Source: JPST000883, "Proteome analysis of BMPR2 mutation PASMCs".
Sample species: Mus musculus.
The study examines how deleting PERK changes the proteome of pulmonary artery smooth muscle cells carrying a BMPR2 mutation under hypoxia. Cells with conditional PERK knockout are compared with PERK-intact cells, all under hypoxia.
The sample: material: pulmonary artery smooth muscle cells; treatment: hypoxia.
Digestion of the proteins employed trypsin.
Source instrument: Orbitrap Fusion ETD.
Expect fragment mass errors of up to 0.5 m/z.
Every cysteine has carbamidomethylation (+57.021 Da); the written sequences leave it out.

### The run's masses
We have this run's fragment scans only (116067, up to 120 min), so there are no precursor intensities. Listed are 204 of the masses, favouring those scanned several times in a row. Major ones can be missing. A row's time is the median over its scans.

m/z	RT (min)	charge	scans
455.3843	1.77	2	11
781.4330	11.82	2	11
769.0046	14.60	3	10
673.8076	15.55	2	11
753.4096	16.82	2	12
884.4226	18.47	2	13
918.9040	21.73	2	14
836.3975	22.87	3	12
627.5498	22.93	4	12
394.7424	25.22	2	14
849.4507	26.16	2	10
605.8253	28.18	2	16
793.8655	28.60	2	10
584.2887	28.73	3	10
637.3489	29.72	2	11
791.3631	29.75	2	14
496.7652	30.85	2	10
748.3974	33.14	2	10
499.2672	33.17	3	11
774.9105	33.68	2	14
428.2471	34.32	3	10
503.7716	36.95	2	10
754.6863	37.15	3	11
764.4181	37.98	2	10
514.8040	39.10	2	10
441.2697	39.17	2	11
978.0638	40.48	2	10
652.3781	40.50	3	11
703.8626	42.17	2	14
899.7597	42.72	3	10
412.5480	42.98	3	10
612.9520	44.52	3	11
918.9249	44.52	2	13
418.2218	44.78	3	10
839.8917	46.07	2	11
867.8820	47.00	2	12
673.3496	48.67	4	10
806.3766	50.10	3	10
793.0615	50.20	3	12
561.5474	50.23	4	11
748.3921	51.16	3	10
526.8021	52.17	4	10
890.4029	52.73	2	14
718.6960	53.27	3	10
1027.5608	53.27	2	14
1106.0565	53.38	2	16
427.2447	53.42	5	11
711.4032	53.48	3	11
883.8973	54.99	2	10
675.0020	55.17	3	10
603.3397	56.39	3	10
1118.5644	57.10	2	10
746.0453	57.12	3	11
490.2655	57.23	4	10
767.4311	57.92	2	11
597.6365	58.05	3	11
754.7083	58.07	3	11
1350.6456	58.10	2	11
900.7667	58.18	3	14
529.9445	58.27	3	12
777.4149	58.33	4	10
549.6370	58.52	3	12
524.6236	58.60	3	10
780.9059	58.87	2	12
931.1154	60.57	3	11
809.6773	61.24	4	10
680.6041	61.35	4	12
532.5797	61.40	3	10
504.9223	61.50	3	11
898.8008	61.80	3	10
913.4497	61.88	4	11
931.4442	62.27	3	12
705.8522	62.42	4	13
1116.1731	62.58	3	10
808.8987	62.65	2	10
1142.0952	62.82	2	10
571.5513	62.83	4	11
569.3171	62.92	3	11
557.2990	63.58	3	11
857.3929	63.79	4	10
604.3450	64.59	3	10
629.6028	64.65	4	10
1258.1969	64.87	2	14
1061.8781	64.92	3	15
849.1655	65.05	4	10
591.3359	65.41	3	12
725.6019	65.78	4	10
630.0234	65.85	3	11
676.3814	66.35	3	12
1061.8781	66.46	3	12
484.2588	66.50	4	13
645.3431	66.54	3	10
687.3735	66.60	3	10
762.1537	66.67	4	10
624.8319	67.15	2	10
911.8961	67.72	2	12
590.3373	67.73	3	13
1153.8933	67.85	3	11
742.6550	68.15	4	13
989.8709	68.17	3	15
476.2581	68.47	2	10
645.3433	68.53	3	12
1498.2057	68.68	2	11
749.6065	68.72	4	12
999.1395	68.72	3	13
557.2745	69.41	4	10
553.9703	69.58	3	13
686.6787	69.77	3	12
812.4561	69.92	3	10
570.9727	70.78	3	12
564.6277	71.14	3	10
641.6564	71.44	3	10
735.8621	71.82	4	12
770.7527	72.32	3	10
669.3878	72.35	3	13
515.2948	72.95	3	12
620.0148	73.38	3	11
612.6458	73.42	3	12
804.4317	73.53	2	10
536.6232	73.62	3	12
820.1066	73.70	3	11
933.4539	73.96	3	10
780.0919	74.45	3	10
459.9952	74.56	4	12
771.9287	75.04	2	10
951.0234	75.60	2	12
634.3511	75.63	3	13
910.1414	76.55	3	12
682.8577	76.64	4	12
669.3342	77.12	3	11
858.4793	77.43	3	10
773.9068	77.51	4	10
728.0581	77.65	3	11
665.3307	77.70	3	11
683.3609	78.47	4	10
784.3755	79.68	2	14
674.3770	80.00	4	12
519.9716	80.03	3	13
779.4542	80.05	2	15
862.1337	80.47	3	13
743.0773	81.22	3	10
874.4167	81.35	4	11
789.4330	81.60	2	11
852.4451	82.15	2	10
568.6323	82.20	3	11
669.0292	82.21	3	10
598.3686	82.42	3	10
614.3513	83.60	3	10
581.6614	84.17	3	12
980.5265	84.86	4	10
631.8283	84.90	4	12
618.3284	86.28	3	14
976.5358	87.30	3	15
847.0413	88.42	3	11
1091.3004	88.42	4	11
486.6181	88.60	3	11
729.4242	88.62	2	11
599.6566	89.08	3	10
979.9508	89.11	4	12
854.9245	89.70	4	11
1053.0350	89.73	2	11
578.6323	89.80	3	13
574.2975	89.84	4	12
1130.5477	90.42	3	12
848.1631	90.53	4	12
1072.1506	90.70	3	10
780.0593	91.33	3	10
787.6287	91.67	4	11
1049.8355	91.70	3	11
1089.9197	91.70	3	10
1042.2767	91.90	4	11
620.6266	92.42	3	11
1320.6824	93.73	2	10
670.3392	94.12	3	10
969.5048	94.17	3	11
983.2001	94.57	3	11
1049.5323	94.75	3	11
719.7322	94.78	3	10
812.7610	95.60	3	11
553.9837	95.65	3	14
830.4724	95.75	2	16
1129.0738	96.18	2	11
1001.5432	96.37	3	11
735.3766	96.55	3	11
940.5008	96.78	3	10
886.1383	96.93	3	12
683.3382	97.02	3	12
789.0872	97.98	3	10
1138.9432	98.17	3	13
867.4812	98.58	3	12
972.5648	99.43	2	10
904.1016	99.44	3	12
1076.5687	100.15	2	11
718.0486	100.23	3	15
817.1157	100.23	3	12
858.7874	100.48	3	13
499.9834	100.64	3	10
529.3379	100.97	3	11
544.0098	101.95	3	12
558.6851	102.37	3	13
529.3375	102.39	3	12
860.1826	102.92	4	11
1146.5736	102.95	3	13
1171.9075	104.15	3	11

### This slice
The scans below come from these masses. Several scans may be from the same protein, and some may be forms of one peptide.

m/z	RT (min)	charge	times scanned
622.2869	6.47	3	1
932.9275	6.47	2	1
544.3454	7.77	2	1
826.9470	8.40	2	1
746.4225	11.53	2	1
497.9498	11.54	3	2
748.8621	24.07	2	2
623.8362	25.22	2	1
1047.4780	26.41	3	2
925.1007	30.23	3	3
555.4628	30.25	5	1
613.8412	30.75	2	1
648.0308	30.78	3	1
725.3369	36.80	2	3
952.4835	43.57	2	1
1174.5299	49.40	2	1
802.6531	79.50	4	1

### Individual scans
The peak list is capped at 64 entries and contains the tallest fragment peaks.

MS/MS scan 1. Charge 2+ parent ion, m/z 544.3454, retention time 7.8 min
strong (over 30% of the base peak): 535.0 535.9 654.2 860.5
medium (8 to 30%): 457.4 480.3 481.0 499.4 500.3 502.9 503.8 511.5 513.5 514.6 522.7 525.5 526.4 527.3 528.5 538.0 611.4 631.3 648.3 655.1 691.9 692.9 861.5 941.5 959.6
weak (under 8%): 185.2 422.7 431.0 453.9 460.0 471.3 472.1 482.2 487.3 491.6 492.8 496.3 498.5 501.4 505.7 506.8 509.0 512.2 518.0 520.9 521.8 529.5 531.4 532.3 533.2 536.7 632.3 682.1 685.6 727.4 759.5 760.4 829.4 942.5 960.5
Ion assignments:
m/z 535.0: p-H2O++
m/z 860.5: y8+
m/z 480.3: y9++
m/z 941.5: b9+
m/z 861.5: y8+ M+1
m/z 631.3: y6+
m/z 611.4: b6-NH3+
m/z 959.6: y9+
m/z 457.4: b4+
m/z 632.3: y6+ M+1
m/z 759.5: y7+
m/z 960.5: y9+ M+1
m/z 760.4: y7+ M+1
m/z 496.3: b5-H2O+
m/z 727.4: b7+
Possible sequences:
1. KVTKGNVTIK, 99%

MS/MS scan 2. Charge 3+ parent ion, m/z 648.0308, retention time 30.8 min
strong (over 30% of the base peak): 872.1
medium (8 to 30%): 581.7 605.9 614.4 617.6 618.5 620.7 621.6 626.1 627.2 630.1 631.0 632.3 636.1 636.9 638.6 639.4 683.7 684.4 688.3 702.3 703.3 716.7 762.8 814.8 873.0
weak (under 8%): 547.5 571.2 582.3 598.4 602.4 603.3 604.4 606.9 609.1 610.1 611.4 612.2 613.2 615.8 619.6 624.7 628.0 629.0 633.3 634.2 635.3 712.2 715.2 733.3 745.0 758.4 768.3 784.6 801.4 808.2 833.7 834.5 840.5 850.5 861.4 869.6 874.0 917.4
Ion assignments:
m/z 872.1: y16++
m/z 702.3: y6+
m/z 703.3: y6+ M+1
m/z 801.4: y7+
Possible sequences:
1. AKPGAYKVQVVVPEAETR, 90%

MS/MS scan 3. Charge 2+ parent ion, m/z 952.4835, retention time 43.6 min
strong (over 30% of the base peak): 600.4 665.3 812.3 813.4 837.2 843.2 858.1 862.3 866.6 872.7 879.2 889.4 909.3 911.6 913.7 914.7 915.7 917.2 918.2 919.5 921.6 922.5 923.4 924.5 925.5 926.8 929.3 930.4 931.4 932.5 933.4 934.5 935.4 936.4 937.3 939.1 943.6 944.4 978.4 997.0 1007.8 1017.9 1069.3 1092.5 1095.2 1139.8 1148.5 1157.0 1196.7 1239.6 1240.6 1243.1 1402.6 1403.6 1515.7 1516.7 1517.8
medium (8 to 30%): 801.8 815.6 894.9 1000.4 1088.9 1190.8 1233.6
Ion assignments:
m/z 925.5: y7+
m/z 1239.6: b10+
m/z 943.6: p-H2O++
m/z 1240.6: b10+ M+1
m/z 1403.6: b11+ M+1
m/z 1402.6: b11+
m/z 1516.7: b12+ M+1
m/z 665.3: y5+
m/z 1515.7: b12+
m/z 1092.5: b9+
m/z 812.3: y6+
Possible sequences:
1. VTYSEENRIFYLQNK, 90%

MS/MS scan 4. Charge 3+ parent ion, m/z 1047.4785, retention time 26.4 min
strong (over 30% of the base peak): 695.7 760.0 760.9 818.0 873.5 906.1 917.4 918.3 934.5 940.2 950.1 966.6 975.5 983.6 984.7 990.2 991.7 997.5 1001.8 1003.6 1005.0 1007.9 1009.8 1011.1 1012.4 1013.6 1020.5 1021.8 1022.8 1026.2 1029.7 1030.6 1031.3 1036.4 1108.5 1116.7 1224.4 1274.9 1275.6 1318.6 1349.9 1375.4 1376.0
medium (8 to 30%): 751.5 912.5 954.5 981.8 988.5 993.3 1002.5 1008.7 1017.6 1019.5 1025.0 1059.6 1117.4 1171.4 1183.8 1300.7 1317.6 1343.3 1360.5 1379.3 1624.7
Ion assignments:
m/z 1318.6: y22++
m/z 1224.4: y20++
m/z 1011.1: b17++
m/z 1375.4: y23++
m/z 1274.9: y21++
m/z 1007.9: y16++
m/z 1360.5: b12-H2O+
m/z 1059.6: b18++
Possible sequences:
1. EYVNSTSEESHDEDEIRPVQQQDLHR, 85%
2. none of these, 15%

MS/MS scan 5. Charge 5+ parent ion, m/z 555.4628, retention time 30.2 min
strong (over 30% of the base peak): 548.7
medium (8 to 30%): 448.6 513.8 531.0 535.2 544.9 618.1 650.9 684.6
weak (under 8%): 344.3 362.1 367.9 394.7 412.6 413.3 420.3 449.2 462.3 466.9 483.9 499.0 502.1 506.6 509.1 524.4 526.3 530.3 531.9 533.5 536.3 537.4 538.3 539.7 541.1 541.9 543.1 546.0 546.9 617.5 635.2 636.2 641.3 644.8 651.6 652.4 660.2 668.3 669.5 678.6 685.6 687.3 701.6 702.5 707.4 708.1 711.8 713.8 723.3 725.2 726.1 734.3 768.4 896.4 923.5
Ion assignments:
m/z 548.7: y10++
m/z 650.9: b18+++
m/z 684.6: b19+++
m/z 448.6: b12+++
m/z 618.1: b17+++ or y5-H2O+
m/z 535.2: y4+
m/z 636.2: y5+
m/z 723.3: y6+
m/z 635.2: b6+
Possible sequences:
1. SLSHLPLHSNKEDGYDGVTSTDNMR, 90%

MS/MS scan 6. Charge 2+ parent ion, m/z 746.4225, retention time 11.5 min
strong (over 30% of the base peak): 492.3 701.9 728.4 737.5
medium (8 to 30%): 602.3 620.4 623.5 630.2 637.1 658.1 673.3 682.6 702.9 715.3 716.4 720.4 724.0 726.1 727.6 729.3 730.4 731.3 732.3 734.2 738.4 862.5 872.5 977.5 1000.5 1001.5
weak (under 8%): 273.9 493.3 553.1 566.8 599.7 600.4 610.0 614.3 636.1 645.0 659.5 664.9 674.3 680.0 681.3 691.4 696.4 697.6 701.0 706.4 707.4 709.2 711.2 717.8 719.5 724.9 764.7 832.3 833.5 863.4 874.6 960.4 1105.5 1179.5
Ion assignments:
m/z 737.5: p-H2O++
m/z 701.9: y12-H2O++
m/z 492.3: y4+
m/z 1000.5: b9+
m/z 977.5: y8+
m/z 1001.5: b9+ M+1
m/z 630.2: b6+
m/z 872.5: b8+
m/z 862.5: y7+
m/z 620.4: y5+
m/z 602.3: y5-H2O+ or a6+
m/z 610.0: y10++
m/z 493.3: y4+ M+1
m/z 960.4: y8-NH3+
m/z 863.4: y7+ M+1
Possible sequences:
1. AAMLKDNKKPFTK, 99%

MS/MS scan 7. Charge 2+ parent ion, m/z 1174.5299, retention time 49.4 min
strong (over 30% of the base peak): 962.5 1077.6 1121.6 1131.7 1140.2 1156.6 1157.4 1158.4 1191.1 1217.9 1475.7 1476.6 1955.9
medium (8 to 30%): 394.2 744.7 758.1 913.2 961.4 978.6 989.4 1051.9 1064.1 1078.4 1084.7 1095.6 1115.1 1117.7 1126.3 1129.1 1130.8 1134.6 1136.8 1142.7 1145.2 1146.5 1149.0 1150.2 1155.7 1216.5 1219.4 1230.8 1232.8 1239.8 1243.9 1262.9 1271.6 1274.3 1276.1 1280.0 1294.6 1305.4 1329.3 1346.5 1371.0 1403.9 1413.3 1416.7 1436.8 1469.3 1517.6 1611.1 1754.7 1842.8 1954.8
Ion assignments:
m/z 1475.7: y11+
m/z 1077.6: y8+
m/z 1476.6: y11+ M+1
m/z 1158.4: b10+
m/z 1271.6: b11+
m/z 1954.8: b16+
m/z 1078.4: y8+ M+1
m/z 1051.9: y17++
m/z 758.1: b7+
m/z 1754.7: b14+
m/z 394.2: y3+
Possible sequences:
1. MNLSAIQDREICCYSISCK, 90%

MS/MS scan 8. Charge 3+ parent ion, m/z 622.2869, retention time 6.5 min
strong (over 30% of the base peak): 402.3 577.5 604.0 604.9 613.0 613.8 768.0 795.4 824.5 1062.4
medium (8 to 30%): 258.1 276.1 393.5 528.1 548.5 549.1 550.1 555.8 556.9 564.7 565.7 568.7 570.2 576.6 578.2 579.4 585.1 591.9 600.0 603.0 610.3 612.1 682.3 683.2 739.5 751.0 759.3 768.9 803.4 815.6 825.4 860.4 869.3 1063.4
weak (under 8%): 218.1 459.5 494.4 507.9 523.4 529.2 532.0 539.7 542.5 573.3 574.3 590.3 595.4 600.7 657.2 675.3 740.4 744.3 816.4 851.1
Ion assignments:
m/z 768.0: y13++
m/z 824.5: y14++
m/z 402.3: y6++
m/z 795.4: b14++
m/z 1062.4: b10+
m/z 815.6: y14-H2O++
m/z 550.1: y14+++
m/z 1063.4: b10+ M+1
m/z 739.5: y12++
m/z 803.4: y6+
m/z 276.1: y2+
m/z 682.3: y11++
m/z 258.1: y2-H2O+
m/z 218.1: b2+
m/z 851.1: b15-H2O++
m/z 657.2: y5-H2O+
m/z 532.0: b10++
m/z 675.3: y5+
Possible sequences:
1. GCLGNSKTEDQRNEEK, 99%

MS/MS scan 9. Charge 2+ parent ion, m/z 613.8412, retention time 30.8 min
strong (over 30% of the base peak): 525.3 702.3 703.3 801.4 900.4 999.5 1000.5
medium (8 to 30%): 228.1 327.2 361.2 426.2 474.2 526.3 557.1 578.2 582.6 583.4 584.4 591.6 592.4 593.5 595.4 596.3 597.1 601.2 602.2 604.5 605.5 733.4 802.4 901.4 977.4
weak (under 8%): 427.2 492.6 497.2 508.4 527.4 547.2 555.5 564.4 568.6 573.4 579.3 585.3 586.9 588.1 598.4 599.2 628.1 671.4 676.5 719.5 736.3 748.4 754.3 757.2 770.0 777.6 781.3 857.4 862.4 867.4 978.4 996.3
Ion assignments:
m/z 702.3: y6+
m/z 999.5: y9+
m/z 900.4: y8+
m/z 801.4: y7+
m/z 525.3: b5+
m/z 703.3: y6+ M+1
m/z 1000.5: y9+ M+1
m/z 426.2: b4+
m/z 327.2: b3+
m/z 901.4: y8+ M+1
m/z 802.4: y7+ M+1
m/z 228.1: b2+
m/z 526.3: b5+ M+1
m/z 733.4: b7-H2O+
m/z 427.2: b4+ M+1
m/z 564.4: y10++
Possible sequences:
1. VQVVVPEAETR, 99%

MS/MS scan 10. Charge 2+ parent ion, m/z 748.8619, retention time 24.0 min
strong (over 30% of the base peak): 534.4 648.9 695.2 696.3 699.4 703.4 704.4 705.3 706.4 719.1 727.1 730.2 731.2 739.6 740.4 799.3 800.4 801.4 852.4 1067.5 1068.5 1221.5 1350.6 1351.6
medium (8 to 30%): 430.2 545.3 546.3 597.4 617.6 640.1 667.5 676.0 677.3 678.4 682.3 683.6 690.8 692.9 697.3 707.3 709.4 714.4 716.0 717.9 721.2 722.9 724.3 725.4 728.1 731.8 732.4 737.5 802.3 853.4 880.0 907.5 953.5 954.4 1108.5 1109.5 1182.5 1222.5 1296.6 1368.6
Ion assignments:
m/z 648.9: y10++
m/z 1067.5: y8+
m/z 699.4: y11++
m/z 1350.6: b11+
m/z 534.4: y8++
m/z 739.6: p-H2O++
m/z 852.4: y6+
m/z 705.3: y5+
m/z 1351.6: b11+ M+1
m/z 1068.5: y8+ M+1
m/z 1221.5: b10+
m/z 706.4: y5+ M+1
m/z 953.5: y7+
m/z 430.2: b4+
m/z 545.3: y4+
m/z 1108.5: b9+
m/z 1222.5: b10+ M+1
m/z 676.0: b11++
m/z 954.4: y7+ M+1
m/z 1182.5: y9+
m/z 853.4: y6+ M+1
m/z 1296.6: y10+
m/z 1109.5: b9+ M+1
Possible sequences:
1. VTNDNTFCRLEK, 99%

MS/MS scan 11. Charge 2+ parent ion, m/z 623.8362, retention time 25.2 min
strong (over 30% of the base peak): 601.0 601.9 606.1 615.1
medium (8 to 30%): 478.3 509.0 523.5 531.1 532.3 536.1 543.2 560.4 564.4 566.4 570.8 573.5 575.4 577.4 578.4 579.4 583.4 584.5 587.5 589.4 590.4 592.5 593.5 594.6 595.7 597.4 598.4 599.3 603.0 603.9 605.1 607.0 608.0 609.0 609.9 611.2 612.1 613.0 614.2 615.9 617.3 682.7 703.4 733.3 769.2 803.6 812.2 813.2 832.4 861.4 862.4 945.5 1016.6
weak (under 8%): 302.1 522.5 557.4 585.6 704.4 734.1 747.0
Ion assignments:
m/z 615.1: p-H2O++
m/z 509.0: y9++
m/z 832.4: y7+
m/z 703.4: y6+
m/z 945.5: y8+
m/z 1016.6: y9+
m/z 573.5: y10++
m/z 704.4: y6+ M+1
m/z 302.1: b3+
Possible sequences:
1. TEALEALRSEK, 99%

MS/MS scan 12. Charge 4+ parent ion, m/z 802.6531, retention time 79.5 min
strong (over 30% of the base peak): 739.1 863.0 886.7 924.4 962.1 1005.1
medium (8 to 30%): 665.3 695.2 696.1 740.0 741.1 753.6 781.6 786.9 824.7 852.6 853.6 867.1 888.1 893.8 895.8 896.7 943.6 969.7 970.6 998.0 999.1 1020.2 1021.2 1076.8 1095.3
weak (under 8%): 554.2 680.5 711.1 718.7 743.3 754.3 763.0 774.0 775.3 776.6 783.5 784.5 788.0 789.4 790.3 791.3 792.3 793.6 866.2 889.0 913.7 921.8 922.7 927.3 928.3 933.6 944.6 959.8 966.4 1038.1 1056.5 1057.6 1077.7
Ion assignments:
m/z 739.1: y12++
m/z 1020.2: y17++
m/z 969.7: y16++
m/z 852.6: y14++
m/z 1076.8: y18++
m/z 943.6: b9+
m/z 781.6: y6+
m/z 1056.5: b10+
Possible sequences:
1. SNLLTQDNGILTFSNLSPGQYYFKPMMK, 99%

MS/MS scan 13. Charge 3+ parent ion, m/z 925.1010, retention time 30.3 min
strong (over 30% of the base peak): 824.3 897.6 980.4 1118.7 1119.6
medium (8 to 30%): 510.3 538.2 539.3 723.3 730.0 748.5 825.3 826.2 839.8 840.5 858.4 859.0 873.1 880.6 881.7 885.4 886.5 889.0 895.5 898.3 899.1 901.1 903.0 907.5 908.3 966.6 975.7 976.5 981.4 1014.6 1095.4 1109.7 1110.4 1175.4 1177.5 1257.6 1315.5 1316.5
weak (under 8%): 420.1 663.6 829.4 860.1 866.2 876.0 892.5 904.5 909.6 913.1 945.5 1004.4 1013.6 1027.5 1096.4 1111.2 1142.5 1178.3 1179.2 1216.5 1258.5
Ion assignments:
m/z 1118.7: y20++
m/z 980.4: y9+
m/z 897.6: b16++
m/z 824.3: y7+
m/z 730.0: b13++
m/z 538.2: b5+
m/z 1315.5: y12+
m/z 981.4: y9+ M+1
m/z 975.7: b18++
m/z 1095.4: y10+
m/z 885.4: b8+
m/z 1175.4: y21++
m/z 1316.5: y12+ M+1
m/z 825.3: y7+ M+1
m/z 723.3: y6+
m/z 510.3: a5+
m/z 839.8: b15++
m/z 966.6: b18-H2O++
m/z 858.4: y23+++
m/z 886.5: b8+ M+1
m/z 1177.5: b22++
m/z 748.5: b7+
m/z 539.3: b5+ M+1
m/z 1013.6: y18++
m/z 1096.4: y10+ M+1
m/z 420.1: y3+
m/z 1004.4: y18-H2O++
m/z 829.4: y22+++
Possible sequences:
1. SLSHLPLHSNKEDGYDGVTSTDNMR, 99%

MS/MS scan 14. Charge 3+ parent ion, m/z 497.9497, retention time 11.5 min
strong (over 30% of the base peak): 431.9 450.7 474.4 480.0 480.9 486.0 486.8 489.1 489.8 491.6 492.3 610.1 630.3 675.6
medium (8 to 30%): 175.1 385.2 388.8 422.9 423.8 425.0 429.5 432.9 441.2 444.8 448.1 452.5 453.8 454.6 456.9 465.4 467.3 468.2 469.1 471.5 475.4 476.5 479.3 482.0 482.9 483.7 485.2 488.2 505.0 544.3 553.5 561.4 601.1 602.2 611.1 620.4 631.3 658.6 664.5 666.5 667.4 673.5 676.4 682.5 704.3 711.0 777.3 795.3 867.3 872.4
The same neutral mass as scan 6, at another charge and at about the same time. Recurring here: scan 6's b6+, b8+, y4+, y5+ and y10++.
Ion assignments:
m/z 675.6: y11++
m/z 489.1: y8++
m/z 431.9: y7++
m/z 610.1: y10++
m/z 450.7: y11+++
m/z 492.3: y4+
m/z 630.3: b6+
m/z 474.4: y12+++
m/z 673.5: b12++
m/z 553.5: y9++
m/z 711.0: y12++
m/z 631.3: b6+ M+1
m/z 620.4: y5+
m/z 872.4: b8+
Possible sequences:
1. AAMLKDNKKPFTK, 99%

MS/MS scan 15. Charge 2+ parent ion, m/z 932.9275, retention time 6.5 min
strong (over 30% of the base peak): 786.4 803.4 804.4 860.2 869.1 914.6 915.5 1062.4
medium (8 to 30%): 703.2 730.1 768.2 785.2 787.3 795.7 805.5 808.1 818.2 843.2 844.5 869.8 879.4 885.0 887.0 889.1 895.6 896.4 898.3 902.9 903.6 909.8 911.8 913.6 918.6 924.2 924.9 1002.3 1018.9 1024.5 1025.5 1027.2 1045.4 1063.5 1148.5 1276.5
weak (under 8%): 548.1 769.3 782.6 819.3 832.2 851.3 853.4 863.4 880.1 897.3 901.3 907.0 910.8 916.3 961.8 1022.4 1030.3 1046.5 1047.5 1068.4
Ion assignments:
m/z 803.4: y6+
m/z 786.4: y6-NH3+ or b14-H2O++
m/z 1062.4: b10+
m/z 860.2: b15++
m/z 1063.5: b10+ M+1
m/z 918.6: y7+
m/z 1148.5: y9+
m/z 1045.4: b10-NH3+
m/z 924.2: p-H2O++
m/z 818.2: b8+
m/z 1276.5: y10+
m/z 901.3: y7-NH3+
m/z 1046.5: b10-NH3+ M+1
m/z 819.3: b8+ M+1
Possible sequences:
1. GCLGNSKTEDQRNEEK, 99%

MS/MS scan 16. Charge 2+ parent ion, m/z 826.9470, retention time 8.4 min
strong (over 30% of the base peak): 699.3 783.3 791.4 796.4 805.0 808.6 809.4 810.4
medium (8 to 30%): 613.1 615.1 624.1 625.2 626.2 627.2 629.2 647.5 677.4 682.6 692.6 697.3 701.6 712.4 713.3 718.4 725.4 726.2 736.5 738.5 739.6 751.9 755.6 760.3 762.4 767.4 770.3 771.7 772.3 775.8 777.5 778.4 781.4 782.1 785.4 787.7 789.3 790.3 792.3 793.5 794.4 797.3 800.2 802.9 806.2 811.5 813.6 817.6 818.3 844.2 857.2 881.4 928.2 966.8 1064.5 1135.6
Ion assignments:
m/z 796.4: b7+
m/z 797.3: b7+ M+1
m/z 778.4: b7-H2O+
m/z 725.4: b6+
m/z 697.3: a6+
m/z 1135.6: b10+
m/z 647.5: y5+
m/z 760.3: y6+
Possible sequences:
1. LHHSHIAPLENKEK, 90%

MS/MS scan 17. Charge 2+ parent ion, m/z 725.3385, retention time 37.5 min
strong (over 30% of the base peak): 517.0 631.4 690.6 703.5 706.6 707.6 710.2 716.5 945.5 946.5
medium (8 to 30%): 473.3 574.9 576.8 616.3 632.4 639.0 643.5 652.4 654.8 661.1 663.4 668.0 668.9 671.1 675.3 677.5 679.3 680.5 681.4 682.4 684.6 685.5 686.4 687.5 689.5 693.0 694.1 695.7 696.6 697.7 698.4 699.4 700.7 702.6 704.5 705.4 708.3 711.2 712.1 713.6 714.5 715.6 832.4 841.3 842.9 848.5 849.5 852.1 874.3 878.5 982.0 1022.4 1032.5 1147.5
Ion assignments:
m/z 716.5: p-H2O++
m/z 517.0: y9++
m/z 945.5: y8+
m/z 946.5: y8+ M+1
m/z 616.3: y5+
m/z 848.5: y7+
m/z 1147.5: y10+
m/z 1032.5: y9+
Possible sequences:
1. (ac)-MEDSPTMVKVDR, 99%

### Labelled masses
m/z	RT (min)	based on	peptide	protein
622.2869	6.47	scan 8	GCLGNSKTEDQRNEEK	Gnas
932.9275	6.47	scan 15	GCLGNSKTEDQRNEEK	Gnas
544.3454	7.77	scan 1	KVTKGNVTIK	Arl8b
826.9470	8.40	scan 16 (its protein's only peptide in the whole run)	LHHSHIAPLENKEK	Pmepa1 (rests on one peptide)
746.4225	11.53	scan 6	AAMLKDNKKPFTK	Acads
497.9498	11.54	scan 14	AAMLKDNKKPFTK	Acads
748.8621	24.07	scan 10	VTNDNTFCRLEK	Ccn2
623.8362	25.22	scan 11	TEALEALRSEK	Golga5
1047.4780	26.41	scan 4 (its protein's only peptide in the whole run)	EYVNSTSEESHDEDEIRPVQQQDLHR	Atad1 (rests on one peptide)
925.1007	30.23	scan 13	SLSHLPLHSNKEDGYDGVTSTDNMR	Tmem106b
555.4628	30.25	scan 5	SLSHLPLHSNKEDGYDGVTSTDNMR	Tmem106b
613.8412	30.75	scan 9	VQVVVPEAETR	Nomo1
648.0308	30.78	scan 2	AKPGAYKVQVVVPEAETR	Nomo1
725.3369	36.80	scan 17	(ac)-MEDSPTMVKVDR	Slc14a1
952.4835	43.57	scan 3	VTYSEENRIFYLQNK	Slc14a1
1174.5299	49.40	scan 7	MNLSAIQDREICCYSISCK	Arl8b (or a close relative)
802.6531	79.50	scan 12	SNLLTQDNGILTFSNLSPGQYYFKPMMK	Nomo1

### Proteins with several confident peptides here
- Scans 1 and 7: 2 peptides of ADP-ribosylation factor-like protein 8B (Arl8b, Q9CQW2). These scans cover residues 59-68 and 147-165 of its 186 residues. 1 of the peptides could also come from a close relative.
- Scans 2, 9 and 12: 3 peptides of BOS complex subunit NOMO1 (Nomo1, Q6GQT9). These scans cover residues 449-466 and 896-923 of its 1214 residues.
- Scans 3 and 17: 2 peptides of Urea transporter 1 (Slc14a1, Q8VHL0). These scans cover residues 1-12 and 362-376 of its 384 residues.